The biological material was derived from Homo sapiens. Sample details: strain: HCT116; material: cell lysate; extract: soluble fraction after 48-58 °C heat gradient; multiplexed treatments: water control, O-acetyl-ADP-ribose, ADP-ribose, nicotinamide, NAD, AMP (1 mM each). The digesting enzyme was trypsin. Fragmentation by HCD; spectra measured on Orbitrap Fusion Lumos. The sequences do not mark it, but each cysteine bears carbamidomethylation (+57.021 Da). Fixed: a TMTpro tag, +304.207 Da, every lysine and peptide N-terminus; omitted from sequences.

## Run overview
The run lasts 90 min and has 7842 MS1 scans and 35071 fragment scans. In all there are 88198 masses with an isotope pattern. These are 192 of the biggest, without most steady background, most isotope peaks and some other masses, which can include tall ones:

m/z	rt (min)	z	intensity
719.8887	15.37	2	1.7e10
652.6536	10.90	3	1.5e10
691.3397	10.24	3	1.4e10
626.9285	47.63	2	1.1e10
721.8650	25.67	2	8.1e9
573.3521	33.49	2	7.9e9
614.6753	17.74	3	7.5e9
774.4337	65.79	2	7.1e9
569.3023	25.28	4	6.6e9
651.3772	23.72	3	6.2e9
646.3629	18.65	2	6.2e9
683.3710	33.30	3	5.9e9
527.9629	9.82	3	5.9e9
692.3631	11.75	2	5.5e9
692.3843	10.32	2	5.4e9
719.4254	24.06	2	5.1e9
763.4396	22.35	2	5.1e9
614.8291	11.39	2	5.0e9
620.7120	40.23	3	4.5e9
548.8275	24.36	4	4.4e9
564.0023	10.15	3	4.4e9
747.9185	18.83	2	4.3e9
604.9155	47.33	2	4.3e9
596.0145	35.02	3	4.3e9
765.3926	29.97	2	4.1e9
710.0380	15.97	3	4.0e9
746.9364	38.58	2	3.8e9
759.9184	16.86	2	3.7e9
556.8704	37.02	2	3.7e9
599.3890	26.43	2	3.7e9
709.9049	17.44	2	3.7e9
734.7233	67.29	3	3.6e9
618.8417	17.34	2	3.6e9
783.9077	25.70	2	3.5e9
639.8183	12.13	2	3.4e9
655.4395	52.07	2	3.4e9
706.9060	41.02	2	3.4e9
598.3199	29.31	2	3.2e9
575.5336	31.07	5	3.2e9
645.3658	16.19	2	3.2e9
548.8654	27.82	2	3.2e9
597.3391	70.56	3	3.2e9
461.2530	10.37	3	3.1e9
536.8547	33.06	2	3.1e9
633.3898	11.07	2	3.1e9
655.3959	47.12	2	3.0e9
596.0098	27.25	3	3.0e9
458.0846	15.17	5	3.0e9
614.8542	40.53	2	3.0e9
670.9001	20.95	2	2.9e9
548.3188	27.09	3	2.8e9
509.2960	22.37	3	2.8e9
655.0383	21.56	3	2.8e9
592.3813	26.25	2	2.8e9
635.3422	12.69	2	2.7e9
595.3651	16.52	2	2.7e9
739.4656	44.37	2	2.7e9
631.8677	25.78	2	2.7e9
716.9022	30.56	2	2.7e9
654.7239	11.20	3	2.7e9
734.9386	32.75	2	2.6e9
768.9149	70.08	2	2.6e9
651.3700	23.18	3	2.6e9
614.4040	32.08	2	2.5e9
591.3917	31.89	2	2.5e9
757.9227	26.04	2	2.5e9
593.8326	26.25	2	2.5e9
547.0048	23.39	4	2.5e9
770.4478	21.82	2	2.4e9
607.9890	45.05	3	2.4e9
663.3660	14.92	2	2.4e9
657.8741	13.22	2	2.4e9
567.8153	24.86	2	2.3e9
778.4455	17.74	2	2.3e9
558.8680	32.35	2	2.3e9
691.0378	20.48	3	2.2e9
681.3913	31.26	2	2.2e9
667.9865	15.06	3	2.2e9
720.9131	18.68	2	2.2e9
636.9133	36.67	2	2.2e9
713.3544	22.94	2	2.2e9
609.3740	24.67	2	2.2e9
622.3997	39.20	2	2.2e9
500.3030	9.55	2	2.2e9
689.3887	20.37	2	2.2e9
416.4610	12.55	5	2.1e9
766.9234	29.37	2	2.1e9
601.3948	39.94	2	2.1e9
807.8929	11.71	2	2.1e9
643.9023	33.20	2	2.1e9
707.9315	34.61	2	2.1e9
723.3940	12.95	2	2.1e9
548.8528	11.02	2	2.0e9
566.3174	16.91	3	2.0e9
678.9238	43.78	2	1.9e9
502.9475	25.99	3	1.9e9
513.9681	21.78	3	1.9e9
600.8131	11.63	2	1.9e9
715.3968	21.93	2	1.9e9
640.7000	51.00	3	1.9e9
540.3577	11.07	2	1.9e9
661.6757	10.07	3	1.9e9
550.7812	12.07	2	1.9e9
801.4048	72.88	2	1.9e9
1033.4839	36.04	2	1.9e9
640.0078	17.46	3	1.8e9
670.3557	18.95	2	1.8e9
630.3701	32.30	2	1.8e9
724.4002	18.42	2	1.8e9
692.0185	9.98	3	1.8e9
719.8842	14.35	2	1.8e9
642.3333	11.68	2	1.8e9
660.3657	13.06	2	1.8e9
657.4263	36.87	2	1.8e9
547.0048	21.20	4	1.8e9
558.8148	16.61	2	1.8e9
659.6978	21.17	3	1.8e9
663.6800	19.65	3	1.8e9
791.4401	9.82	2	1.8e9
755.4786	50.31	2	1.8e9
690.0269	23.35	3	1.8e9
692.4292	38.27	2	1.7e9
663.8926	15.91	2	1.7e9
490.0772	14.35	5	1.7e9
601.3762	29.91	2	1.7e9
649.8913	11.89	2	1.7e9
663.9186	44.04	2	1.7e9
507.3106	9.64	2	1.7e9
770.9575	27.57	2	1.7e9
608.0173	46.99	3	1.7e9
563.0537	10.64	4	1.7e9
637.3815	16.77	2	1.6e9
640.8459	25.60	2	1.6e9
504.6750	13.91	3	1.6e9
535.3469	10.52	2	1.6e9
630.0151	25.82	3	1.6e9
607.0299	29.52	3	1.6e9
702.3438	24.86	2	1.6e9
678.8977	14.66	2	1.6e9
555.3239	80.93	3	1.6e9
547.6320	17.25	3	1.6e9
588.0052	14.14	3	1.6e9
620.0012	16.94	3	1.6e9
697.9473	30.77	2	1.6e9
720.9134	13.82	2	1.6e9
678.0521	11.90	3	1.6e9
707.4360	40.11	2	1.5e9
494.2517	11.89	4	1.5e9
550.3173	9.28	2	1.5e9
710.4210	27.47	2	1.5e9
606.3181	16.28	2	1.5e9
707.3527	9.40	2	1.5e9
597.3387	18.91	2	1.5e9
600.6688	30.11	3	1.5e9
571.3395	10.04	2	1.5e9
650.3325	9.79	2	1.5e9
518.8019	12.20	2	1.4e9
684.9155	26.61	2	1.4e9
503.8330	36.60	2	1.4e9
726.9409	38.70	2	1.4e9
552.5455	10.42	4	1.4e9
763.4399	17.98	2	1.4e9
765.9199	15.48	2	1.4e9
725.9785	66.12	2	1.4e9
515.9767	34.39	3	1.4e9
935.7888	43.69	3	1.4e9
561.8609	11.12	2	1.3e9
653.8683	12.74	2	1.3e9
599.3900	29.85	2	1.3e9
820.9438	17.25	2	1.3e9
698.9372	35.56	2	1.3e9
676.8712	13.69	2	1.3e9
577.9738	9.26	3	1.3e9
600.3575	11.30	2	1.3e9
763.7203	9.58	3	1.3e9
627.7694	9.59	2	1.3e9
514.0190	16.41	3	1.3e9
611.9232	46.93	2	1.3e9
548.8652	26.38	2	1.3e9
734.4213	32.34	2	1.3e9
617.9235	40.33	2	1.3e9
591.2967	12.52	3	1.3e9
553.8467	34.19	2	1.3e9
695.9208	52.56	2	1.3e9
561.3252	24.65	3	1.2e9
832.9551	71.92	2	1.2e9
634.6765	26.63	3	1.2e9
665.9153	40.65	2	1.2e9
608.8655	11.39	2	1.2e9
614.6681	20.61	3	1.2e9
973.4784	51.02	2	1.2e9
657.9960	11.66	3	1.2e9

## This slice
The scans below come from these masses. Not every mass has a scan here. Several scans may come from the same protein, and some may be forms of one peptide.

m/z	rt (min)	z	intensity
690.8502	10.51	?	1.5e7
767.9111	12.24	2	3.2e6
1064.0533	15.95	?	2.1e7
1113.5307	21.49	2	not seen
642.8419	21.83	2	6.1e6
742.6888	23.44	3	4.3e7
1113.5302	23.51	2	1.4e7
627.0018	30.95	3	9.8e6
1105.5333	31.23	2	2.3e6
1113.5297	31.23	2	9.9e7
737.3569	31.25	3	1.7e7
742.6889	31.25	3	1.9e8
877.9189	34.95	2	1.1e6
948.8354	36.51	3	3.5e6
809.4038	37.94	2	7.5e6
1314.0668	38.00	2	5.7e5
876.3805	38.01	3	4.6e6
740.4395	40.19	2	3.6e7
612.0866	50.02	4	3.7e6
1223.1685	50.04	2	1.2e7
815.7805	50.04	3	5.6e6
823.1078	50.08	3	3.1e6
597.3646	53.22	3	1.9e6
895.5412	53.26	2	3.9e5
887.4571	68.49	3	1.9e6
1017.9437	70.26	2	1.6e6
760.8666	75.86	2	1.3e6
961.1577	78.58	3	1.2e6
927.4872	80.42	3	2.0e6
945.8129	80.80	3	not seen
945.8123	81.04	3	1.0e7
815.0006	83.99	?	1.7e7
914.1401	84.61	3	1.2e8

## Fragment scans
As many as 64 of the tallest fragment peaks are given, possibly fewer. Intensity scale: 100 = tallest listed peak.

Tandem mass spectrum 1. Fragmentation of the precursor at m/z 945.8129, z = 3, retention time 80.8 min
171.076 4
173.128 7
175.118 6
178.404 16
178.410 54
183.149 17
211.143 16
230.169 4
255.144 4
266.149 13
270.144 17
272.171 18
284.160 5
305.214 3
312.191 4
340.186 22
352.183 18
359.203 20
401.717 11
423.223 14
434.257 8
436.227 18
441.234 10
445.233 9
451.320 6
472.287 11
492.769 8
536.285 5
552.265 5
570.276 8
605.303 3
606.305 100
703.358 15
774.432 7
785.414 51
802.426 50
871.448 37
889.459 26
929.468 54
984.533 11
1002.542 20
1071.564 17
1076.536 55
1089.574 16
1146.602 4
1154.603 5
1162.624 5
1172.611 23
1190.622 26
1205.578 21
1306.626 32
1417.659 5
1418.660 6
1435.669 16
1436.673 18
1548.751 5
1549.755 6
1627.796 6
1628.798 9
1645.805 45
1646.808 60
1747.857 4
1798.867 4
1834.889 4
Best candidate: EGDPVSLSTPLETEFGSPSELSPR
Estimated confidence: confident
Peaks accounted for: y1 at 175.118, y2 at 272.171, y3 at 359.203, y4 at 472.287, y7 at 785.414, y9 at 929.468, y10 at 1076.536, y11 at 1205.578, y12 at 1306.626, y13 at 1435.669, y14 at 1548.751, y15 at 1645.805, b1 at 434.257, b3 at 606.305, b4 at 703.358, b5 at 802.426, b6 at 889.459, b7 at 1002.542, b8 at 1089.574, b9 at 1190.622, y2-17 at 255.144, y13-18 at 1417.659, y15-18 at 1627.796, b6-18 at 871.448, b7-18 at 984.533, b8-18 at 1071.564, b9-18 at 1172.611, a5 at 774.432, a9 at 1162.624, int. PL-28 at 183.149, int. PL at 211.143, int. PVS-18 at 266.149, int. PVS at 284.160, int. TPL at 312.191, int. PLE at 340.186, int. TPLE at 441.234, int. PLETE at 570.276, tag ion at 305.214, y13-18+i at 1418.660, y13+i at 1436.673, y14+i at 1549.755, y15-18+i at 1628.798, y15+i at 1646.808

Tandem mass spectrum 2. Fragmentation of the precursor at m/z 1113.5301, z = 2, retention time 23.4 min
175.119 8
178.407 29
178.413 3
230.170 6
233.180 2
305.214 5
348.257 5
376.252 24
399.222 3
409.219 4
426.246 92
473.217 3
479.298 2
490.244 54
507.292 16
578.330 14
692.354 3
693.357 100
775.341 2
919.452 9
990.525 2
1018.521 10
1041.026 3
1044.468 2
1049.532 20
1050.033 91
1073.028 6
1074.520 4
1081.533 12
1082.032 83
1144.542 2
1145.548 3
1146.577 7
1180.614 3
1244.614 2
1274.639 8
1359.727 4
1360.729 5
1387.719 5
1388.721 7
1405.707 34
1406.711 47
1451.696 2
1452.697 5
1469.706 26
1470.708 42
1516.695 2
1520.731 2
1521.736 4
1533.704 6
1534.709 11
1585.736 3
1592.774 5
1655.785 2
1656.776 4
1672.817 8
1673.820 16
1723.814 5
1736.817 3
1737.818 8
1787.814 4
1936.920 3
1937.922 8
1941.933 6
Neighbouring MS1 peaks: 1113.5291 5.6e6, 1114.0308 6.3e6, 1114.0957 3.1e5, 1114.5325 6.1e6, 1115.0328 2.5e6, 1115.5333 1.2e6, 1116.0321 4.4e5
Best candidate: AMADPEVQQIM[Oxidation]SDPAM[Oxidation]R
Estimated confidence: confident
Peaks accounted for: y1 at 175.119, y4 at 490.244, y13 at 1533.704, b1 at 376.252, b2 at 507.292, b3 at 578.330, b4 at 693.357, b6 at 919.452, b7 at 1018.521, b8 at 1146.577, b9 at 1274.639, b10 at 1387.719, b13 at 1736.817, y4-64 at 426.246, y4-17 at 473.217, y7-64 at 775.341, y10-64 at 1144.542, y13-64 at 1469.706, b13-64 at 1672.817, a1 at 348.257, a2 at 479.298, a7 at 990.525, a10 at 1359.727, precursor-64^2 at 1081.533, tag ion at 305.214, y10-64+i at 1145.548, a10+i at 1360.729, b10+i at 1388.721, y13-64+i at 1470.708, b13-64+i at 1673.820

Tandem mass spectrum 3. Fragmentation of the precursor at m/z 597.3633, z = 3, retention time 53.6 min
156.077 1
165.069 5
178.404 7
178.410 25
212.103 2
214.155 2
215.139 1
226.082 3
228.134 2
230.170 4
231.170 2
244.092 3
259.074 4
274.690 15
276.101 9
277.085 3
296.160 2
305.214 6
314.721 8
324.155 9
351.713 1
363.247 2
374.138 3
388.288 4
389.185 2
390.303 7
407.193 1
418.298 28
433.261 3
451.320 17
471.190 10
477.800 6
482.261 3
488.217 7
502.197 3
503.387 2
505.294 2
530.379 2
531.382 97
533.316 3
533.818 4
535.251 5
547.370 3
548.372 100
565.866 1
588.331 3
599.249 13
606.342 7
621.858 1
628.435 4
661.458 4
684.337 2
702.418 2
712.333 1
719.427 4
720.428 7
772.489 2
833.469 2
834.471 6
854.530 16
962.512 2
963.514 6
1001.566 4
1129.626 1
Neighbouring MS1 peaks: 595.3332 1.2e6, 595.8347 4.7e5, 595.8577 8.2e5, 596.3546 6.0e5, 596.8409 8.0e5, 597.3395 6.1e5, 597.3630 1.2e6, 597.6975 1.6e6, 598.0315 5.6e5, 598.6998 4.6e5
Best candidate: ILPPEM[Oxidation]QLPK
Estimated confidence: confident
Peaks accounted for: y1 at 451.320, y2 at 548.372, y2^2 at 274.690, y3 at 661.458, b1 at 418.298, b2 at 531.382, b3 at 628.435, b5 at 854.530, b6 at 1001.566, b7 at 1129.626, y4-17 at 772.489, a1 at 390.303, a2 at 503.387, int. EM[Oxidation]-18 at 259.074, int. M[Oxidation]Q at 276.101, int. EM[Oxidation] at 277.085, int. PPE at 324.155, int. PEM[Oxidation] at 374.138, int. M[Oxidation]QL at 389.185, int. PPEM[Oxidation] at 471.190, int. PEM[Oxidation]Q at 502.197, int. PPEM[Oxidation]Q at 599.249, int. PPEM[Oxidation]QL at 712.333, tag ion at 305.214

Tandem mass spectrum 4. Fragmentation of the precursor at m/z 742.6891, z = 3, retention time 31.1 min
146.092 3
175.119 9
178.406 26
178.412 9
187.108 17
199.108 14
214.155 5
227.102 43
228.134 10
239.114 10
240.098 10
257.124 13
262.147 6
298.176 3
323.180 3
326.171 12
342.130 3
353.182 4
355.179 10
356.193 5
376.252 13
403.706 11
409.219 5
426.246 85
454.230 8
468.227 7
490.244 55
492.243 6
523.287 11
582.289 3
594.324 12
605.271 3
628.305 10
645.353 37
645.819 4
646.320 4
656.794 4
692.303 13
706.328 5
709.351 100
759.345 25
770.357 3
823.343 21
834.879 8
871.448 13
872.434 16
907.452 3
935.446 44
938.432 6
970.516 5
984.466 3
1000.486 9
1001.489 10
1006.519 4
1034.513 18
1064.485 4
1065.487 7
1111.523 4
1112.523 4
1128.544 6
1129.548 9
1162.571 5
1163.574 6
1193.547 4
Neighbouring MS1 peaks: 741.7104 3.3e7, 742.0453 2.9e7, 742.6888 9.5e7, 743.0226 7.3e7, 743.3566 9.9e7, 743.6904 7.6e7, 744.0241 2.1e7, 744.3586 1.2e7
The same neutral mass as scan 2, at another charge, but 8 min later. A modification may sit on another residue here, which would move the fragments between the two sites. Shared peaks include that scan's b1, y1 and y4.
Best candidate: AM[Oxidation]ADPEVQQIMSDPAM[Oxidation]R
Estimated confidence: confident
Peaks accounted for: y1 at 175.119, y4 at 490.244, y5 at 605.271, y6 at 692.303, y7 at 823.343, y9 at 1064.485, b1 at 376.252, b2 at 523.287, b3 at 594.324, b4 at 709.351, b6 at 935.446, b7 at 1034.513, b8 at 1162.571, y4-64 at 426.246, y6-64 at 628.305, y7-64 at 759.345, y8-64 at 872.434, y9-64 at 1000.486, y10-64 at 1128.544, b4-64 at 645.353, b6-64 at 871.448, b7-64 at 970.516, a6 at 907.452, a7 at 1006.519, int. PEV at 326.171, int. DPE at 342.130, int. VQQ at 356.193, int. PEVQ at 454.230, int. PEVQQ at 582.289, y9-64+i at 1001.489, b8+i at 1163.574

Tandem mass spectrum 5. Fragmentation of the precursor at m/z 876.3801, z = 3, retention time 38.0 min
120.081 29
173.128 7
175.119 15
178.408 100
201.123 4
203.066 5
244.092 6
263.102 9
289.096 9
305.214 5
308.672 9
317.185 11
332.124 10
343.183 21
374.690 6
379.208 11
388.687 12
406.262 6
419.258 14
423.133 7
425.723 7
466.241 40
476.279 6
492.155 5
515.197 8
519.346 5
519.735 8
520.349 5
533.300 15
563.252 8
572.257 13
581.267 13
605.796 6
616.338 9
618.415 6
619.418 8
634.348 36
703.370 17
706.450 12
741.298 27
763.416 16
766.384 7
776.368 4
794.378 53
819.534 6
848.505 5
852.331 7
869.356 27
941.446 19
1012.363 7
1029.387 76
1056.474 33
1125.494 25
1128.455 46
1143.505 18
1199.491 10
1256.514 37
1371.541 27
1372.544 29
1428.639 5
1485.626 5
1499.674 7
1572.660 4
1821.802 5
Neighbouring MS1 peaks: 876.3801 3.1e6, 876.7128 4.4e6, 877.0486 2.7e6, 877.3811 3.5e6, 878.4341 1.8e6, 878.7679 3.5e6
Best candidate: NGGTCFDSLDGAVCQCDSGFR
Estimated confidence: confident
Peaks accounted for: y1 at 175.119, y3 at 379.208, y4 at 466.241, y5 at 581.267, y6 at 741.298, y7 at 869.356, y8 at 1029.387, y8^2 at 515.197, y9 at 1128.455, y10 at 1199.491, y11 at 1256.514, y12 at 1371.541, b1 at 419.258, b2 at 476.279, b3 at 533.300, b4 at 634.348, b5 at 794.378, b6 at 941.446, b7 at 1056.474, b8 at 1143.505, b11 at 1428.639, b12 at 1499.674, y5-18 at 563.252, y7-17 at 852.331, y8-17 at 1012.363, b4-18 at 616.338, b5-18 at 776.368, b8-18 at 1125.494, a5 at 766.384, int. SL-28 at 173.128, int. SL at 201.123, int. DS at 203.066, int. DGA at 244.092, int. FD at 263.102, int. CQ at 289.096, int. CFD at 423.133, imm F at 120.081, tag ion at 305.214, y12+i at 1372.544

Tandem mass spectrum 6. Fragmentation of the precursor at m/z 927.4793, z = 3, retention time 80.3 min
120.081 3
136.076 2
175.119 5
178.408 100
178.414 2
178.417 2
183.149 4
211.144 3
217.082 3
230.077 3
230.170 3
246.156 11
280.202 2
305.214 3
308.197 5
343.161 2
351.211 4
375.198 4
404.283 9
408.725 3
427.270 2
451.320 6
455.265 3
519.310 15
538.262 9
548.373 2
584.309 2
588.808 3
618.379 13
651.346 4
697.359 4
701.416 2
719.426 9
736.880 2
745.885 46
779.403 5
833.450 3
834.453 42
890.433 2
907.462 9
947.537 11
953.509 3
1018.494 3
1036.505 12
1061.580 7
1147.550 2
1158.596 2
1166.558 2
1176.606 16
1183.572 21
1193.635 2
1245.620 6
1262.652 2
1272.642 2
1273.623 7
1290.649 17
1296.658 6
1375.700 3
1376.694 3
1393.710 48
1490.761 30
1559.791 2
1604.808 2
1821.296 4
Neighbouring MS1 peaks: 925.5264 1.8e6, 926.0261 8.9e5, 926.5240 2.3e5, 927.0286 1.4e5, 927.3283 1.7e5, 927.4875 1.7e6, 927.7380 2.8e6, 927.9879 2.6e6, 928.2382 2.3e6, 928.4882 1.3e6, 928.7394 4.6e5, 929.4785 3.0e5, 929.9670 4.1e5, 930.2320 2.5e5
Best candidate: VDVTDLNDNPPLFEQQIYEAR
Estimated confidence: probable
Peaks accounted for: y1 at 175.119, y2 at 246.156, y3 at 375.198, y4 at 538.262, y5 at 651.346, y6 at 779.403, y7 at 907.462, y8 at 1036.505, y9 at 1183.572, y10 at 1296.658, y11 at 1393.710, y11^2 at 697.359, y12 at 1490.761, y12^2 at 745.885, y13 at 1604.808, b1 at 404.283, b2 at 519.310, b3 at 618.379, b4 at 719.426, b5 at 834.453, b6 at 947.537, b7 at 1061.580, b8 at 1176.606, b9 at 1290.649, y7-17 at 890.433, y8-18 at 1018.494, y9-17 at 1166.558, y11-18 at 1375.700, y11-17 at 1376.694, y12-18^2 at 736.880, b4-18 at 701.416, b8-18 at 1158.596, b9-18 at 1272.642, b9-17 at 1273.623, a9 at 1262.652, int. PL-28 at 183.149, int. PL at 211.144, int. TD at 217.082, int. ND at 230.077, int. PPL at 308.197, int. DLN at 343.161, int. PPLF at 455.265, int. PPLFE at 584.309, imm F at 120.081, imm Y at 136.076, tag ion at 305.214

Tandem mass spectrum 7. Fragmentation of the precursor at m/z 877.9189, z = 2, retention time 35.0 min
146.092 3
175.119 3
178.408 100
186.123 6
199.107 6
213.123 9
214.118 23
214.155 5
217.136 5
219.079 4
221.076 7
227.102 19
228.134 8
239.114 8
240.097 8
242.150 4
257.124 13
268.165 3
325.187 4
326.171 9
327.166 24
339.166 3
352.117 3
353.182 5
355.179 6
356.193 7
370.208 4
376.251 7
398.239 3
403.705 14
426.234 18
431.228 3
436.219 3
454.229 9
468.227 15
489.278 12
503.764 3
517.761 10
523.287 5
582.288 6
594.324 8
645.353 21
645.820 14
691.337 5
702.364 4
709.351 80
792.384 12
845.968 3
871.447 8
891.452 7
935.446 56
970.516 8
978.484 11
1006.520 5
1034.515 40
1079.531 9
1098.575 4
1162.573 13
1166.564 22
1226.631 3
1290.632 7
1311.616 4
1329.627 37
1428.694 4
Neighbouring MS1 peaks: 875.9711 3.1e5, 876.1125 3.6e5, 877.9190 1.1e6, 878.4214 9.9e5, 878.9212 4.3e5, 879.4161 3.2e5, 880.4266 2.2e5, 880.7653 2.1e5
Against scan 4, this peptide measures about 471.22 Da lighter. The peaks in common include that scan's b1, b2, b3, b4, b6, b7 and b8. Moved by the same mass: scan 4's y6 to 221.076 (y2 here), y7 to 352.117 (y3 here).
Best candidate: AM[Oxidation]ADPEVQQIMSD
Estimated confidence: confident
Peaks accounted for: y2 at 221.076, y3 at 352.117, b1 at 376.251, b2 at 523.287, b3 at 594.324, b4 at 709.351, b6 at 935.446, b7 at 1034.515, b8 at 1162.573, b9 at 1290.632, b4-64 at 645.353, b4-18 at 691.337, b6-64 at 871.447, b7-64 at 970.516, b8-64 at 1098.575, b9-64 at 1226.631, a7 at 1006.520, int. PEV at 326.171, int. VQQ at 356.193, int. QQI at 370.208, int. PEVQ at 454.229, int. PEVQQ at 582.288

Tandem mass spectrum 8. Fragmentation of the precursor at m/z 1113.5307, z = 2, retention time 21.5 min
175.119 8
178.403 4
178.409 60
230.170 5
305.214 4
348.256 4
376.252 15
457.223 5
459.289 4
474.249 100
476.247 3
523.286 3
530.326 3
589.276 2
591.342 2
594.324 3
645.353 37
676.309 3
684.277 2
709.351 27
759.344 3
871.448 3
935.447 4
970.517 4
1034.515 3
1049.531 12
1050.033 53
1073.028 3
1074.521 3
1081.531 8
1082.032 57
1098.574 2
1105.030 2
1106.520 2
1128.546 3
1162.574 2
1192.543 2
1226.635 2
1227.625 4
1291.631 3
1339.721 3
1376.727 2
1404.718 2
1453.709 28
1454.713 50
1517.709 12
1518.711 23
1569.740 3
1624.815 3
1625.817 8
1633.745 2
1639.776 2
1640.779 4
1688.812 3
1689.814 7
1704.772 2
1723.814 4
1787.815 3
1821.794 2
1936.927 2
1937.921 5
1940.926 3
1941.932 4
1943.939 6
Same neutral mass as scan 4, in a different charge state, but 10 min earlier. A modification may sit on another residue here, which would move the fragments between the two sites. The peaks in common include scan 4's b1, b2, b3, b4, b6, b7, b8 and y1.
Best candidate: AM[Oxidation]ADPEVQQIM[Oxidation]SDPAMR
Estimated confidence: confident
Peaks accounted for: y1 at 175.119, y4 at 474.249, y5 at 589.276, y6 at 676.309, y10 at 1192.543, y13 at 1517.709, b1 at 376.252, b2 at 523.286, b3 at 594.324, b4 at 709.351, b6 at 935.447, b7 at 1034.515, b8 at 1162.574, y4-17 at 457.223, y7-64 at 759.344, y10-64 at 1128.546, y13-64 at 1453.709, y15-64 at 1639.776, b2-64 at 459.289, b3-64 at 530.326, b4-64 at 645.353, b6-64 at 871.448, b7-64 at 970.517, b8-64 at 1098.574, b9-64 at 1226.635, b10-64 at 1339.721, b13-64 at 1688.812, a1 at 348.256, precursor-64^2 at 1081.531, tag ion at 305.214, y15-64+i at 1640.779

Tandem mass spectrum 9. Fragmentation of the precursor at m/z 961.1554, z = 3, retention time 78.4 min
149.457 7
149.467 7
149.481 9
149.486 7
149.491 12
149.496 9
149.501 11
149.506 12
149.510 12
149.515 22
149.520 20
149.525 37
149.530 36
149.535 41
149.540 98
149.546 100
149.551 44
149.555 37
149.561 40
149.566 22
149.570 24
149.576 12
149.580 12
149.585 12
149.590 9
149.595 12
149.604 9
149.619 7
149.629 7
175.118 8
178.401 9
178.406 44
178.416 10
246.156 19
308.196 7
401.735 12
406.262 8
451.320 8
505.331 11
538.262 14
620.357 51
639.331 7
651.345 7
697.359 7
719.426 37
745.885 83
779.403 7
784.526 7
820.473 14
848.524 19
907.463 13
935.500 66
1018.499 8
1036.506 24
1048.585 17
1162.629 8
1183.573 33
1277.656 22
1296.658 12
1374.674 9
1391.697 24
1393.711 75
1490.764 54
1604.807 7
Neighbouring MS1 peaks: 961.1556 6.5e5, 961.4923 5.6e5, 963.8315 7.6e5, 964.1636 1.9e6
Compared with scan 6, the neutral mass is about 101.03 Da heavier. The peaks in common include scan 6's y8, y9, y10, y11, y11^2, y12, y12^2 and y13. Moved by the same mass: that scan's b4 to 820.473 (b5 here), b5 to 935.500 (b6 here), b6 to 1048.585 (b7 here), b7 to 1162.629 (b8 here), b8 to 1277.656 (b9 here).
Best candidate: TVDVTDLNDNPPLFEQQIYEAR
Estimated confidence: confident
Peaks accounted for: y1 at 175.118, y2 at 246.156, y4 at 538.262, y5 at 651.345, y6 at 779.403, y7 at 907.463, y8 at 1036.506, y9 at 1183.573, y10 at 1296.658, y11 at 1393.711, y11^2 at 697.359, y12 at 1490.764, y12^2 at 745.885, y13 at 1604.807, b1 at 406.262, b2 at 505.331, b3 at 620.357, b4 at 719.426, b5 at 820.473, b6 at 935.500, b7 at 1048.585, b8 at 1162.629, b9 at 1277.656, b10 at 1391.697, y8-18 at 1018.499, b10-17 at 1374.674, int. PPL at 308.196

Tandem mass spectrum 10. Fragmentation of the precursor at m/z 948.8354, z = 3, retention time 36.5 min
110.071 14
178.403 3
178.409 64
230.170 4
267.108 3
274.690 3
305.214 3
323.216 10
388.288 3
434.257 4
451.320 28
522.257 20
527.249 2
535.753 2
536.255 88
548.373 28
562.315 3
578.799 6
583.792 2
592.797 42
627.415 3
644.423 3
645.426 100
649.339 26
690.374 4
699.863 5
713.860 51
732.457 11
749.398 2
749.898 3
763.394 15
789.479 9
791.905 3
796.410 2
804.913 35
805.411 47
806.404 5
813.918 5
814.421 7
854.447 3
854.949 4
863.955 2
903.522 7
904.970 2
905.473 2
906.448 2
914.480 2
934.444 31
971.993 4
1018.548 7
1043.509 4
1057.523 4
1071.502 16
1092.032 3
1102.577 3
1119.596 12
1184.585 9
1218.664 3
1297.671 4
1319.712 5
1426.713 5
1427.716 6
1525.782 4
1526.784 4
Best candidate: EQQDEHILEVTVTDNGSPPK
Estimated confidence: confident
Peaks accounted for: y1 at 451.320, y2 at 548.373, y2^2 at 274.690, y3 at 645.426, y3^2 at 323.216, y4 at 732.457, y5 at 789.479, y6 at 903.522, y7 at 1018.548, y8 at 1119.596, y9 at 1218.664, y10 at 1319.712, b1 at 434.257, b2 at 562.315, b3 at 690.374, b5 at 934.444, b6 at 1071.502, b6^2 at 536.255, b7 at 1184.585, b7^2 at 592.797, b8 at 1297.671, b8^2 at 649.339, b9 at 1426.713, b9^2 at 713.860, b10 at 1525.782, b10^2 at 763.394, b11^2 at 813.918, y3-18 at 627.415, y8-17 at 1102.577, b6-18^2 at 527.249, b7-18^2 at 583.792, b11-18^2 at 804.913, b12-18^2 at 854.447, b13-18^2 at 904.970, b17-17^2 at 1092.032, a5 at 906.448, a6 at 1043.509, int. EH at 267.108, imm H at 110.071, tag ion at 305.214, b11-18^2+i at 805.411, b11^2+i at 814.421, b12-18^2+i at 854.949, b13-18^2+i at 905.473, b9+i at 1427.716, b10+i at 1526.784

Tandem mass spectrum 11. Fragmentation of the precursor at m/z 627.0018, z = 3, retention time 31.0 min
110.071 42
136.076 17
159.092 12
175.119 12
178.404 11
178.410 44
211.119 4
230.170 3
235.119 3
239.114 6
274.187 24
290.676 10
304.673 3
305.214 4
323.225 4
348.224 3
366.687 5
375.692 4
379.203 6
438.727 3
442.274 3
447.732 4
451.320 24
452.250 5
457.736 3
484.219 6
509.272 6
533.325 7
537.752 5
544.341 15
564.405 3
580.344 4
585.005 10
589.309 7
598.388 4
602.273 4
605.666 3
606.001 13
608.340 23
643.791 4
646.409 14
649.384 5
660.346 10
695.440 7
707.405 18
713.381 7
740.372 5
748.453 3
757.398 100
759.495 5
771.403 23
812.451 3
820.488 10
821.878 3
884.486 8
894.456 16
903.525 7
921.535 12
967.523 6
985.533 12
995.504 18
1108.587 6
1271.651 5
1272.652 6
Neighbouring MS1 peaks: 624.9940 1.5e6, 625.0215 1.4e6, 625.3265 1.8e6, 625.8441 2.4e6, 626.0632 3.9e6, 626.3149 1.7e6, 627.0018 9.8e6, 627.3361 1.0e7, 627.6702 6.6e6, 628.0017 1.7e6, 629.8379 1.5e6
Best candidate: M[Oxidation]GVYITHPAWEVR
Estimated confidence: confident
Peaks accounted for: y1 at 175.119, y2 at 274.187, y4 at 589.309, y5 at 660.346, y6 at 757.398, y6^2 at 379.203, y7 at 894.456, y7^2 at 447.732, y8 at 995.504, y9 at 1108.587, y10 at 1271.651, b1 at 452.250, b2 at 509.272, b3 at 608.340, b4 at 771.403, b5 at 884.486, b6 at 985.533, y6-17 at 740.372, y7-18^2 at 438.727, b3-64 at 544.341, b4-64 at 707.405, b5-64 at 820.488, b6-64 at 921.535, b6-18 at 967.523, a3 at 580.344, precursor-64^3 at 605.666, int. TH-28 at 211.119, int. HP at 235.119, int. TH at 239.114, int. PAWE at 484.219, imm H at 110.071, imm Y at 136.076, imm W at 159.092, tag ion at 305.214, y10+i at 1272.652

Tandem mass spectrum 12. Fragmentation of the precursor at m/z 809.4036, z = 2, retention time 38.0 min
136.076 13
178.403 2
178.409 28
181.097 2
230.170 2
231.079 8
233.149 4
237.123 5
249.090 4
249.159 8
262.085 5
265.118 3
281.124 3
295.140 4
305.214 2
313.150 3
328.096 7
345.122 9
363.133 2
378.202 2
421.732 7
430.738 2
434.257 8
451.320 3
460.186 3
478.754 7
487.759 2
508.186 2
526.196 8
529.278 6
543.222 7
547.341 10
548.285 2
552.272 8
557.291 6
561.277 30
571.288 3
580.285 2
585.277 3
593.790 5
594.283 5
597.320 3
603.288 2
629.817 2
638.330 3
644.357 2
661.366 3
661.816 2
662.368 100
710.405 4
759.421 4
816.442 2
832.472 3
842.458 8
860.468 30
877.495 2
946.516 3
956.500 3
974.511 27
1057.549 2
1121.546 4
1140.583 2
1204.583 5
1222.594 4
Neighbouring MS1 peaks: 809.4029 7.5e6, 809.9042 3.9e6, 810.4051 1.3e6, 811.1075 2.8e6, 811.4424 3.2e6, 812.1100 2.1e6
Best candidate: ELDPTNM[Oxidation]TYIT
Estimated confidence: confident
Peaks accounted for: y2 at 233.149, b1 at 434.257, b2 at 547.341, b3 at 662.368, b4 at 759.421, b5 at 860.468, b6 at 974.511, b7 at 1121.546, b8 at 1222.594, y3-18 at 378.202, b3-18 at 644.357, b5-18 at 842.458, b6-18 at 956.500, b7-64 at 1057.549, b8-18 at 1204.583, a5 at 832.472, a6 at 946.516, int. M[Oxidation]T-18 at 231.079, int. TY-28 at 237.123, int. M[Oxidation]T at 249.090, int. NM[Oxidation] at 262.085, int. TY at 265.118, int. PTN-18 at 295.140, int. PTN at 313.150, int. TNM[Oxidation]-18 at 345.122, int. TNM[Oxidation] at 363.133, int. PTNM[Oxidation] at 460.186, int. NM[Oxidation]TY at 526.196, imm Y at 136.076, tag ion at 305.214

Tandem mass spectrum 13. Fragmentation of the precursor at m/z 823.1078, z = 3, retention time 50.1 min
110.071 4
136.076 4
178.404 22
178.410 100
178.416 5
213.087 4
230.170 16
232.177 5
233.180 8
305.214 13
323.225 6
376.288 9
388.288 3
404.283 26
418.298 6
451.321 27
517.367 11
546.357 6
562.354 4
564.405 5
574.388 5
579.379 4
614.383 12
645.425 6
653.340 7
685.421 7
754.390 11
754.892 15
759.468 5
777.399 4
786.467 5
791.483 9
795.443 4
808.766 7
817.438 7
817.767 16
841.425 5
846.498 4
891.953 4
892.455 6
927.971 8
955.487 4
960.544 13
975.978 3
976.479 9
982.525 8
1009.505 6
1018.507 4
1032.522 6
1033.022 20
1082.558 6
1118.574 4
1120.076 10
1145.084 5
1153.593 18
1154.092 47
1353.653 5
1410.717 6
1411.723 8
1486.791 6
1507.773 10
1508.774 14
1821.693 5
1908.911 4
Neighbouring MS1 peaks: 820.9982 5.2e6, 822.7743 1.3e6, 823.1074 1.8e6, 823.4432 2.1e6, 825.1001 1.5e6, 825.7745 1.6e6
Best candidate: VLGANSNPPEFTQTAYK with a sodium ion in place of a proton (+21.982 Da) (unlocalised)
Estimated confidence: probable
Peaks accounted for: y1 at 451.321, y2 at 614.383, y3 at 685.421, y4 at 786.467, y9 at 1410.717, y10 at 1507.773, y10^2 at 754.390, y15^2 at 975.978, y16^2 at 1032.522, b1 at 404.283, b2 at 517.367, b3 at 574.388, b4 at 645.425, b5 at 759.468, b6 at 846.498, b7 at 960.544, a1 at 376.288, precursor-17^3 at 817.438, imm Y at 136.076, tag ion at 305.214, y10^2+i at 754.892, precursor-17^3+i at 817.767, y9+i at 1411.723, y10+i at 1508.774

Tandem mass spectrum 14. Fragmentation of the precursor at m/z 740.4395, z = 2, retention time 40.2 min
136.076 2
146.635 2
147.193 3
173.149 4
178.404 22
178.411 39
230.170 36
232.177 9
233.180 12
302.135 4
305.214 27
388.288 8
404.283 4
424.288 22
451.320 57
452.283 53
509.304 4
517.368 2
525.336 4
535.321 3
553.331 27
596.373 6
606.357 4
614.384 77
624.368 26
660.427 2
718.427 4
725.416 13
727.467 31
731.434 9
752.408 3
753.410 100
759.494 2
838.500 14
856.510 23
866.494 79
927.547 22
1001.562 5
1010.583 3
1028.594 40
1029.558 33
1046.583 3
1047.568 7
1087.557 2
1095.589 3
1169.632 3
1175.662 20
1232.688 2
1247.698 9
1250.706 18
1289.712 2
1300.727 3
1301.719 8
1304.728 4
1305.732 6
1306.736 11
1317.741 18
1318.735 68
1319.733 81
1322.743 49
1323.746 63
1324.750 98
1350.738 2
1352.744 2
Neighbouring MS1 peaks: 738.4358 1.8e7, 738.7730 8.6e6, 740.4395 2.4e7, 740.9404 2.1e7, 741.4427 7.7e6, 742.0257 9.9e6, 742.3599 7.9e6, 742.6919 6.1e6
Best candidate: FTAEIYK
Estimated confidence: confident
Peaks accounted for: y1 at 451.320, y2 at 614.384, y3 at 727.467, y4 at 856.510, y5 at 927.547, y6 at 1028.594, b1 at 452.283, b2 at 553.331, b3 at 624.368, b4 at 753.410, b5 at 866.494, b6 at 1029.558, y4-18 at 838.500, y6-18 at 1010.583, b2-18 at 535.321, b3-18 at 606.357, a1 at 424.288, a2 at 525.336, a3 at 596.373, a4 at 725.416, a6 at 1001.562, precursor-18^2 at 731.434, int. TAE at 302.135, imm Y at 136.076, tag ion at 305.214

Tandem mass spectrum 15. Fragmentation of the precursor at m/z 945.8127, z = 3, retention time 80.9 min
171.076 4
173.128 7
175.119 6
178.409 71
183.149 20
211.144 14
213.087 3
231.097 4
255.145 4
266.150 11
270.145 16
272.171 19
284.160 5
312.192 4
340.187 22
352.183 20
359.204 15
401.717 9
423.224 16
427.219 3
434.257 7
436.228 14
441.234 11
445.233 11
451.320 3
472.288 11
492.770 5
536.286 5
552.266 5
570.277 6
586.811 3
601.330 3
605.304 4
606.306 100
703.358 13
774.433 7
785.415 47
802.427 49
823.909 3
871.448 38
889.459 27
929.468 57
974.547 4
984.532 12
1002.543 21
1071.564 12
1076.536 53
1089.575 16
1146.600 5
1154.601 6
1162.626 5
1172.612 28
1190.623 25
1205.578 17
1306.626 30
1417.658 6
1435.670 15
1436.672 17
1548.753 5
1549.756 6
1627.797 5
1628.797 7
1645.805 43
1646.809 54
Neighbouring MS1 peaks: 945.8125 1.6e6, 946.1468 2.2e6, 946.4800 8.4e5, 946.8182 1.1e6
The same precursor as scan 1 and at about the same time. Shared peaks include that scan's y7, y9, y10, y11, y12, y13, y14 and y15.
Best candidate: EGDPVSLSTPLETEFGSPSELSPR
Estimated confidence: confident
Peaks accounted for: y1 at 175.119, y2 at 272.171, y3 at 359.204, y4 at 472.288, y5 at 601.330, y7 at 785.415, y9 at 929.468, y10 at 1076.536, y11 at 1205.578, y12 at 1306.626, y13 at 1435.670, y14 at 1548.753, y15 at 1645.805, b1 at 434.257, b3 at 606.306, b4 at 703.358, b5 at 802.427, b6 at 889.459, b7 at 1002.543, b8 at 1089.575, b9 at 1190.623, y2-17 at 255.145, y13-18 at 1417.658, y15-18 at 1627.797, b6-18 at 871.448, b7-18 at 984.532, b8-18 at 1071.564, b9-18 at 1172.612, a5 at 774.433, a7 at 974.547, a9 at 1162.626, int. PL-28 at 183.149, int. PL at 211.144, int. DP at 213.087, int. ET at 231.097, int. PVS-18 at 266.150, int. PVS at 284.160, int. TPL at 312.192, int. PLE at 340.187, int. PSEL at 427.219, int. TPLE at 441.234, int. PLETE at 570.277, y13+i at 1436.672, y14+i at 1549.756, y15-18+i at 1628.797, y15+i at 1646.809

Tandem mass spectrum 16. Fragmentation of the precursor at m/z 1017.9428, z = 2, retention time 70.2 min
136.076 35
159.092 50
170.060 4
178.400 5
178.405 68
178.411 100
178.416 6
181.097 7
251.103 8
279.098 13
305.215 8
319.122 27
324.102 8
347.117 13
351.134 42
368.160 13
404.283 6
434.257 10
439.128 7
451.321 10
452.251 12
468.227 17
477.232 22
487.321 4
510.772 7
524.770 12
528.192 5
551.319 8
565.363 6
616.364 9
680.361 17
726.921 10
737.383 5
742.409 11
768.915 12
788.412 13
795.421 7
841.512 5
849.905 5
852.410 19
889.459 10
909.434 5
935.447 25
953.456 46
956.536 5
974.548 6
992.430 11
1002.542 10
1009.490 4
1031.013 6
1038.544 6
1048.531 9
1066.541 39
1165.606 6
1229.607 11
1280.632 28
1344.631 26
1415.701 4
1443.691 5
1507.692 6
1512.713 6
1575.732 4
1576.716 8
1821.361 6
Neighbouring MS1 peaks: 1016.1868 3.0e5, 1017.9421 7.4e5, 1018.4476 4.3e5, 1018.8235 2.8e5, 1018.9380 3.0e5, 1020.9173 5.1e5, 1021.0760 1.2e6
Best candidate: M[Oxidation]VEGDTIYDYCWY
Estimated confidence: confident
Peaks accounted for: y2 at 368.160, y3 at 528.192, b1 at 452.251, b2 at 551.319, b3 at 680.361, b4 at 737.383, b5 at 852.410, b6 at 953.456, b7 at 1066.541, b8 at 1229.607, b9 at 1344.631, b10 at 1507.692, b2-64 at 487.321, b3-64 at 616.364, b5-64 at 788.412, b6-64 at 889.459, b6-18 at 935.447, b7-64 at 1002.542, b7-18 at 1048.531, b8-64 at 1165.606, b9-64 at 1280.632, b10-64 at 1443.691, a7 at 1038.544, int. DYC at 439.128, imm Y at 136.076, imm W at 159.092, tag ion at 305.215

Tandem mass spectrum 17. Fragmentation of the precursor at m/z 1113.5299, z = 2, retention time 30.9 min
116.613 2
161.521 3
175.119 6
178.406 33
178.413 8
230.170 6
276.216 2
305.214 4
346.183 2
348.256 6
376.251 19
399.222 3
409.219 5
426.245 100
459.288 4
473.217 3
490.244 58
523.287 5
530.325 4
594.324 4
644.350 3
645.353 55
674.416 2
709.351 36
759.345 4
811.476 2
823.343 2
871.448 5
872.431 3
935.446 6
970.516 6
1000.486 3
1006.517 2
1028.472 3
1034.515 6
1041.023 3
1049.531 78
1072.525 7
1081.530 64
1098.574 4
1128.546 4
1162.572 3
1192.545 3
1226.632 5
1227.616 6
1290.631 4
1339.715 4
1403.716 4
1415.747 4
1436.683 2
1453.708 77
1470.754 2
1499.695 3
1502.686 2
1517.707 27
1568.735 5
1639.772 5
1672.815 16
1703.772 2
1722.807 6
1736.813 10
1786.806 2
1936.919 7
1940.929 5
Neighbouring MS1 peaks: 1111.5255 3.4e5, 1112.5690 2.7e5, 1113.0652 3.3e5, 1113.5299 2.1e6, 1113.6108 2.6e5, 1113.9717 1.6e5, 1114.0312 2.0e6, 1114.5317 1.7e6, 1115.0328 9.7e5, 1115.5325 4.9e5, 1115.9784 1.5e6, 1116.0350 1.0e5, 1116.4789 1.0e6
The same neutral mass as scan 4, at another charge and at about the same time. Recurring here: scan 4's b3, b4, b6, b7, b8, y1, y4 and y7.
Best candidate: AM[Oxidation]ADPEVQQIMSDPAM[Oxidation]R
Estimated confidence: confident
Peaks accounted for: y1 at 175.119, y4 at 490.244, y7 at 823.343, y10 at 1192.545, y13 at 1517.707, y15 at 1703.772, b1 at 376.251, b2 at 523.287, b3 at 594.324, b4 at 709.351, b6 at 935.446, b7 at 1034.515, b8 at 1162.572, b9 at 1290.631, b10 at 1403.716, b13 at 1736.813, y4-64 at 426.245, y4-17 at 473.217, y7-64 at 759.345, y8-64 at 872.431, y9-64 at 1000.486, y10-64 at 1128.546, y11-64 at 1227.616, y13-64 at 1453.708, y13-18 at 1499.695, y14-64 at 1568.735, y15-64 at 1639.772, y16-64 at 1786.806, b2-64 at 459.288, b3-64 at 530.325, b4-64 at 645.353, b6-64 at 871.448, b7-64 at 970.516, b8-64 at 1098.574, b9-64 at 1226.632, b10-64 at 1339.715, b11-64 at 1470.754, b13-64 at 1672.815, a1 at 348.256, a7 at 1006.517, precursor-64^2 at 1081.530, tag ion at 305.214

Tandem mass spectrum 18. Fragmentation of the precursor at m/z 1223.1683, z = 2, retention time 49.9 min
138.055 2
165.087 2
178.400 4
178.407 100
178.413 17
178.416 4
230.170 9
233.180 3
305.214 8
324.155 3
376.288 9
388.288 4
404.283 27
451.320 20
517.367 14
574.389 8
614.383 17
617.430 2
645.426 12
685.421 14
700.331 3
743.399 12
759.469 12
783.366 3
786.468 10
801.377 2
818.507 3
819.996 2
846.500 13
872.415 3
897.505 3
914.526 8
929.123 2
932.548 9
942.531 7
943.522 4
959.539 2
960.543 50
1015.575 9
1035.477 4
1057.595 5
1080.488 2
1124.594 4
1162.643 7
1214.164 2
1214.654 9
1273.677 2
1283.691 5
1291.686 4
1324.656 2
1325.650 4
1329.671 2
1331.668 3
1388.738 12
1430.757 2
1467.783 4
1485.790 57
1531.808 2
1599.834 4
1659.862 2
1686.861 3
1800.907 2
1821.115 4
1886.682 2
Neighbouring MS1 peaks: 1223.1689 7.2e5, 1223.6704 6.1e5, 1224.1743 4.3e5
Compared with scan 13, this peptide measures about 21.98 Da lighter. Shared peaks include that scan's b4, b5, b6, b7, y1, y2, y3 and y4. Moved by the same mass, divided by the ion's charge: scan 13's y9 to 1388.738, y10 to 1485.790, y10^2 to 743.399.
Best candidate: VLGANSNPPEFTQTAYK
Estimated confidence: confident
Peaks accounted for: y1 at 451.320, y2 at 614.383, y3 at 685.421, y4 at 786.468, y5 at 914.526, y6 at 1015.575, y7 at 1162.643, y8 at 1291.686, y9 at 1388.738, y10 at 1485.790, y10^2 at 743.399, y11 at 1599.834, y12 at 1686.861, y13 at 1800.907, b1 at 404.283, b2 at 517.367, b3 at 574.389, b4 at 645.426, b5 at 759.469, b6 at 846.500, b7 at 960.543, b8 at 1057.595, b10 at 1283.691, b11 at 1430.757, b12 at 1531.808, b13 at 1659.862, y5-17 at 897.505, y8-18 at 1273.677, y10-18 at 1467.783, b7-18 at 942.531, b7-17 at 943.522, a1 at 376.288, a4 at 617.430, a6 at 818.507, a7 at 932.548, precursor-18^2 at 1214.164, precursor-17^2 at 1214.654, int. PPE at 324.155, int. PPEFTQ at 700.331, tag ion at 305.214

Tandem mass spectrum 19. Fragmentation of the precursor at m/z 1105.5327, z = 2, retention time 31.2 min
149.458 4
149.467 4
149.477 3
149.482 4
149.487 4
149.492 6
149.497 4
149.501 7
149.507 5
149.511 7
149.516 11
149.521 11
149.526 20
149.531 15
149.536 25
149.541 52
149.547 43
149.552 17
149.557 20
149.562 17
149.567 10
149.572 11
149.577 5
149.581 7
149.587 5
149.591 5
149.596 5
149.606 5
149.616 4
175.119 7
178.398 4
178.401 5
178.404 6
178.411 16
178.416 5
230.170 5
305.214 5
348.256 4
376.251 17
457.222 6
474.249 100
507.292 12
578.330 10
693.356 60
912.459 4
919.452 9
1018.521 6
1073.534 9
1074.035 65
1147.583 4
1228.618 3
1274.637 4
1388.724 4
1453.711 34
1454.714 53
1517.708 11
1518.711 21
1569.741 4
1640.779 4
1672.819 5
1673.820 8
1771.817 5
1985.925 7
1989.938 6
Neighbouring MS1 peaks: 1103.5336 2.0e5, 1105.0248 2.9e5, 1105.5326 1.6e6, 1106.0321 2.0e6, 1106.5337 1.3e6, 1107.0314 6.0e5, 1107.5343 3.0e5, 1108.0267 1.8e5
Against scan 17, the neutral mass is about 15.99 Da lighter. The peaks in common include that scan's b1, y1 and y13. Moved by the same mass: that scan's b2 to 507.292, b3 to 578.330, b4 to 693.356, b6 to 919.452, b7 to 1018.521.
Best candidate: AMADPEVQQIM[Oxidation]SDPAMR
Estimated confidence: confident
Peaks accounted for: y1 at 175.119, y4 at 474.249, y13 at 1517.708, b1 at 376.251, b2 at 507.292, b3 at 578.330, b4 at 693.356, b6 at 919.452, b7 at 1018.521, b9 at 1274.637, y4-17 at 457.222, y13-64 at 1453.711, b13-64 at 1672.819, a1 at 348.256, precursor-64^2 at 1073.534, tag ion at 305.214, y13-64+i at 1454.714, b13-64+i at 1673.820

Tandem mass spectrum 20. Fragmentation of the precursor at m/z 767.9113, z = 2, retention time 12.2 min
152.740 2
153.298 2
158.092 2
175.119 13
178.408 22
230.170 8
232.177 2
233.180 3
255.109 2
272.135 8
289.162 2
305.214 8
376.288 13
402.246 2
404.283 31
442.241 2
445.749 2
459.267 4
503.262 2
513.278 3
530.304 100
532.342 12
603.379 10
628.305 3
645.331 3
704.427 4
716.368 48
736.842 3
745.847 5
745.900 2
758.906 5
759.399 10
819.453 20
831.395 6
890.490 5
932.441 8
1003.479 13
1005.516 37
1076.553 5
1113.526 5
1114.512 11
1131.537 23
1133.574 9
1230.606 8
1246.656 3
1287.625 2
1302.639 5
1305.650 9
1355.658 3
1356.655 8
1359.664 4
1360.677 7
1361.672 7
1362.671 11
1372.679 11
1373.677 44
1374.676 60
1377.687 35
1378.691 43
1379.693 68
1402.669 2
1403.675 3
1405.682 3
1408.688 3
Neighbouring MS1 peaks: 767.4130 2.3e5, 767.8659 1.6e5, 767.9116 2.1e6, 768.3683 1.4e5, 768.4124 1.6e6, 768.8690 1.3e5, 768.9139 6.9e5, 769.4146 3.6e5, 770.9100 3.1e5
Best candidate: VQATDADAGLNR
Estimated confidence: confident
Peaks accounted for: y1 at 175.119, y2 at 289.162, y3 at 402.246, y4 at 459.267, y5 at 530.304, y6 at 645.331, y7 at 716.368, y8 at 831.395, y9 at 932.441, y10 at 1003.479, y11 at 1131.537, b1 at 404.283, b2 at 532.342, b3 at 603.379, b4 at 704.427, b5 at 819.453, b6 at 890.490, b7 at 1005.516, b8 at 1076.553, b9 at 1133.574, b10 at 1246.656, y1-17 at 158.092, y2-17 at 272.135, y4-17 at 442.241, y5-17 at 513.278, y6-17 at 628.305, y11-18 at 1113.526, y11-17 at 1114.512, a1 at 376.288, precursor-18^2 at 758.906, precursor-17^2 at 759.399, tag ion at 305.214

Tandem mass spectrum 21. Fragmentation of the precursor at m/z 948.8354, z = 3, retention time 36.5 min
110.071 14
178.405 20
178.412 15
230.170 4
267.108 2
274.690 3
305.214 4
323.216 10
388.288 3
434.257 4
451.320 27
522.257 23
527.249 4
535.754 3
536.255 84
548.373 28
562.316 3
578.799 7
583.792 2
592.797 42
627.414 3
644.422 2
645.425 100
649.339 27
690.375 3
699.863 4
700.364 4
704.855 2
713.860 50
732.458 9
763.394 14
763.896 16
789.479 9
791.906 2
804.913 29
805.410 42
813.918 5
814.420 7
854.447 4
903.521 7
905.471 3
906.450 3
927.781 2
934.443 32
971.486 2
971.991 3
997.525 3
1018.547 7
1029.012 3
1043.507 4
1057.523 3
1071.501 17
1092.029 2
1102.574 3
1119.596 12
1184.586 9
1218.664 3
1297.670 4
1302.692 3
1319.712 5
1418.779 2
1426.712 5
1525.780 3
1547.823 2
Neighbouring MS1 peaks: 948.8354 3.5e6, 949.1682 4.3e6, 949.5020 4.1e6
Same precursor as scan 10 and at about the same time. The peaks in common include scan 10's y3^2, y4, y5, y6, y7, y8, y9 and y10.
Best candidate: EQQDEHILEVTVTDNGSPPK
Estimated confidence: confident
Peaks accounted for: y1 at 451.320, y2 at 548.373, y2^2 at 274.690, y3 at 645.425, y3^2 at 323.216, y4 at 732.458, y5 at 789.479, y6 at 903.521, y7 at 1018.547, y8 at 1119.596, y9 at 1218.664, y10 at 1319.712, y11 at 1418.779, y12 at 1547.823, b1 at 434.257, b2 at 562.316, b3 at 690.375, b5 at 934.443, b6 at 1071.501, b6^2 at 536.255, b7 at 1184.586, b7^2 at 592.797, b8 at 1297.670, b8^2 at 649.339, b9 at 1426.712, b9^2 at 713.860, b10 at 1525.780, b10^2 at 763.394, b11^2 at 813.918, b14^2 at 971.486, y3-18 at 627.414, y8-17 at 1102.574, y10-17 at 1302.692, b6-18^2 at 527.249, b7-18^2 at 583.792, b9-18^2 at 704.855, b11-18^2 at 804.913, b12-18^2 at 854.447, b13-17^2 at 905.471, b17-17^2 at 1092.029, a5 at 906.450, a6 at 1043.507, int. EH at 267.108, imm H at 110.071, tag ion at 305.214, b10^2+i at 763.896, b11-18^2+i at 805.410, b11^2+i at 814.420, b14^2+i at 971.991

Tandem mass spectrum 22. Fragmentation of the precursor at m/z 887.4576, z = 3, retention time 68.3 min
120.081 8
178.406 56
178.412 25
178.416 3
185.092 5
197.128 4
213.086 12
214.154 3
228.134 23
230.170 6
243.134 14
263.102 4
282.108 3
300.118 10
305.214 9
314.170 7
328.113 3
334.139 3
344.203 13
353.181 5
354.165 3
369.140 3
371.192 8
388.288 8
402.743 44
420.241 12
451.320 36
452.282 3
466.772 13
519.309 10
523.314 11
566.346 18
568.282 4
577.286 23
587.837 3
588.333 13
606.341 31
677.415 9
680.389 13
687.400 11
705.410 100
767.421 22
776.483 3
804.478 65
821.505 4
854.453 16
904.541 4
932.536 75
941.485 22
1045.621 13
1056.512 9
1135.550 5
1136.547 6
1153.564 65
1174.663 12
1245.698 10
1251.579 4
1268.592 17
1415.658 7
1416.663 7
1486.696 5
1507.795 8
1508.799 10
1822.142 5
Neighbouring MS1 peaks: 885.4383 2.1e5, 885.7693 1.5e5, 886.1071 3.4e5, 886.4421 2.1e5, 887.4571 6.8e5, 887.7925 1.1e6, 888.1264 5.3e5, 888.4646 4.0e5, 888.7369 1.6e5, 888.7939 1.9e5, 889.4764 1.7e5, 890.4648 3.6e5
Best candidate: DVSVVQIEAFDPDSSSNDK
Estimated confidence: confident
Peaks accounted for: y1 at 451.320, y2 at 566.346, y3 at 680.389, y4 at 767.421, y5 at 854.453, y6 at 941.485, y7 at 1056.512, y8 at 1153.564, y8^2 at 577.286, y9 at 1268.592, y10 at 1415.658, y11 at 1486.696, b1 at 420.241, b2 at 519.309, b3 at 606.341, b4 at 705.410, b5 at 804.478, b6 at 932.536, b7 at 1045.621, b8 at 1174.663, b9 at 1245.698, b11 at 1507.795, y8-18 at 1135.550, y8-17 at 1136.547, y8-18^2 at 568.282, b3-18 at 588.333, b4-18 at 687.400, a4 at 677.415, a5 at 776.483, a6 at 904.541, int. DP-28 at 185.092, int. DP at 213.086, int. VQ at 228.134, int. IE at 243.134, int. FD at 263.102, int. PDS-18 at 282.108, int. PDS at 300.118, int. IEA at 314.170, int. DPD at 328.113, int. AFD at 334.139, int. QIE-18 at 353.181, int. QIE at 371.192, imm F at 120.081, tag ion at 305.214, y10+i at 1416.663, b11+i at 1508.799

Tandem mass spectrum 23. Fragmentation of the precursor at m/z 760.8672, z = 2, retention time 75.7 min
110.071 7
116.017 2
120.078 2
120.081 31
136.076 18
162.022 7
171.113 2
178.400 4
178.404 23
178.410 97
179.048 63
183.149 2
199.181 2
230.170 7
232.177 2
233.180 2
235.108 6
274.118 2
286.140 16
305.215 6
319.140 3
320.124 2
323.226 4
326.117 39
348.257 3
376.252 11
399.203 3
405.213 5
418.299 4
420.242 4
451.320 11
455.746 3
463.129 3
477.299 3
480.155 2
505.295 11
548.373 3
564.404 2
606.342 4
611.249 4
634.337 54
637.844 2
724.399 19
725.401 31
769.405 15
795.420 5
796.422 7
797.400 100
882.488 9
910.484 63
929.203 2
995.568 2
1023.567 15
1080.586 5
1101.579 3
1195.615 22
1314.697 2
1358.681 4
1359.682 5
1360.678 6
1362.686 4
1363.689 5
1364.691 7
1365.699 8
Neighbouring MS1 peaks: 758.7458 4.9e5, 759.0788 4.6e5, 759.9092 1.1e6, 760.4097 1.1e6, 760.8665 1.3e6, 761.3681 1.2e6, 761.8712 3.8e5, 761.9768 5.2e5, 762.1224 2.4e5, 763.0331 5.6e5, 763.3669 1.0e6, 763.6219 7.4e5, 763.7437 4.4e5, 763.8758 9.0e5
Best candidate: AEEYILGDFC
Estimated confidence: confident
Peaks accounted for: y1 at 179.048, y2 at 326.117, y5 at 611.249, b1 at 376.252, b2 at 505.295, b3 at 634.337, b4 at 797.400, b5 at 910.484, b6 at 1023.567, b7 at 1080.586, b8 at 1195.615, y4-18 at 480.155, a1 at 348.257, a2 at 477.299, a3 at 606.342, a4 at 769.405, a5 at 882.488, a6 at 995.568, int. LG at 171.113, int. LGD at 286.140, int. GDF at 320.124, imm F at 120.081, imm Y at 136.076, tag ion at 305.215

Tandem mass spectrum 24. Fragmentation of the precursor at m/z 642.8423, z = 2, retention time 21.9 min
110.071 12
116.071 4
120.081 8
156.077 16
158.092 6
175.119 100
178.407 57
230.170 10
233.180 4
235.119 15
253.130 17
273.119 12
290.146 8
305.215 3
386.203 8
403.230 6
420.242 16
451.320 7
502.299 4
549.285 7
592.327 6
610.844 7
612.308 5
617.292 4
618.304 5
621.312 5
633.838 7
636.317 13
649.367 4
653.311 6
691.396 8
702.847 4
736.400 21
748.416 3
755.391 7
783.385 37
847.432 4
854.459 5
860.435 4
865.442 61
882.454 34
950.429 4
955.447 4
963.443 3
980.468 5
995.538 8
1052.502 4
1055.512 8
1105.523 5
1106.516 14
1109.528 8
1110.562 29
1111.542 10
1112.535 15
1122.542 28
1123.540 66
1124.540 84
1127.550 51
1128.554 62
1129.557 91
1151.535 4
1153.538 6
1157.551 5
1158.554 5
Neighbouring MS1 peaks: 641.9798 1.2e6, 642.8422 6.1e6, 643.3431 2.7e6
Best candidate: DESFVIDR
Estimated confidence: confident
Peaks accounted for: y1 at 175.119, y2 at 290.146, y3 at 403.230, y4 at 502.299, y5 at 649.367, y6 at 736.400, y7 at 865.442, b1 at 420.242, b2 at 549.285, b3 at 636.317, b4 at 783.385, b5 at 882.454, b6 at 995.538, b7 at 1110.562, y1-17 at 158.092, y2-17 at 273.119, y3-17 at 386.203, y7-18 at 847.432, b3-18 at 618.304, a4 at 755.391, a5 at 854.459, precursor-18^2 at 633.838, imm F at 120.081, tag ion at 305.215

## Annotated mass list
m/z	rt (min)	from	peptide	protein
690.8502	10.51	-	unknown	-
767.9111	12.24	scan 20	VQATDADAGLNR	FAT1
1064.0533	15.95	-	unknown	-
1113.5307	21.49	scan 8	AM[Oxidation]ADPEVQQIM[Oxidation]SDPAMR	STIP1
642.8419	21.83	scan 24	DESFVIDR	FAT1
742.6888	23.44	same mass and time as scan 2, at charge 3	AMADPEVQQIM[Oxidation]SDPAM[Oxidation]R	STIP1
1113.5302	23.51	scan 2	AMADPEVQQIM[Oxidation]SDPAM[Oxidation]R	STIP1
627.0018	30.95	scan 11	M[Oxidation]GVYITHPAWEVR	FAT1
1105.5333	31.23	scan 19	AMADPEVQQIM[Oxidation]SDPAMR	STIP1
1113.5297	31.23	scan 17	AM[Oxidation]ADPEVQQIMSDPAM[Oxidation]R	STIP1
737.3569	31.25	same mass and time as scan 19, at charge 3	AMADPEVQQIM[Oxidation]SDPAMR	STIP1
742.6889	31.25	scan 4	AM[Oxidation]ADPEVQQIMSDPAM[Oxidation]R	STIP1
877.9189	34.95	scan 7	AM[Oxidation]ADPEVQQIMSD	STIP1
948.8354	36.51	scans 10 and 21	EQQDEHILEVTVTDNGSPPK	FAT1
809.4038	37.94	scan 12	ELDPTNM[Oxidation]TYIT	STIP1
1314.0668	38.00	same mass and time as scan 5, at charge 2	NGGTCFDSLDGAVCQCDSGFR	FAT1
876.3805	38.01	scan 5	NGGTCFDSLDGAVCQCDSGFR	FAT1
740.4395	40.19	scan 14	FTAEIYK	FAT1
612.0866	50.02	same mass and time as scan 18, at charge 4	VLGANSNPPEFTQTAYK	FAT1
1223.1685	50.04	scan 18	VLGANSNPPEFTQTAYK	FAT1
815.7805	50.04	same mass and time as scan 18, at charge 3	VLGANSNPPEFTQTAYK	FAT1
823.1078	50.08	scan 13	VLGANSNPPEFTQTAYK with a sodium ion in place of a proton (+21.982 Da); the site is not settled	FAT1
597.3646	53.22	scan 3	ILPPEM[Oxidation]QLPK	FAT1
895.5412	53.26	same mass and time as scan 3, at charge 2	ILPPEM[Oxidation]QLPK	FAT1
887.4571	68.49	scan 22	DVSVVQIEAFDPDSSSNDK	FAT1
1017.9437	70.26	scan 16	M[Oxidation]VEGDTIYDYCWY	WRAP53
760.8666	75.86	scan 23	AEEYILGDFC	FAT1
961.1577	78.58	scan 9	TVDVTDLNDNPPLFEQQIYEAR	FAT1
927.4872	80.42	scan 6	VDVTDLNDNPPLFEQQIYEAR	FAT1
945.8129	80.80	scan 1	EGDPVSLSTPLETEFGSPSELSPR	WRAP53
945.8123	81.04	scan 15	EGDPVSLSTPLETEFGSPSELSPR	WRAP53
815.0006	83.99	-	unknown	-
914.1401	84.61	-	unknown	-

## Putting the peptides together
- Scans 1, 15 and 16: 2 peptides of Telomerase Cajal body protein 1 (WRAP53, Q9BUR4). These scans cover residues 69-92 and 220-232 of its 548 residues.
- Scans 2, 4, 7, 8, 12, 17 and 19: 3 peptides of Stress-induced-phosphoprotein 1 (STIP1, P31948). These scans cover residues 253-263 and 489-505 of its 543 residues.
- Scans 3, 5, 6, 9, 10, 11, 13, 14, 18, 20, 21, 22, 23 and 24: 12 peptides of Protocadherin Fat 1 (FAT1, Q14517). These scans cover residues 59-71, 85-94, 453-469, 1155-1173, 1206-1225, 2377-2398, 2693-2702, 2748-2755, 2918-2924, 3147-3158 and 4100-4120 of its 4588 residues.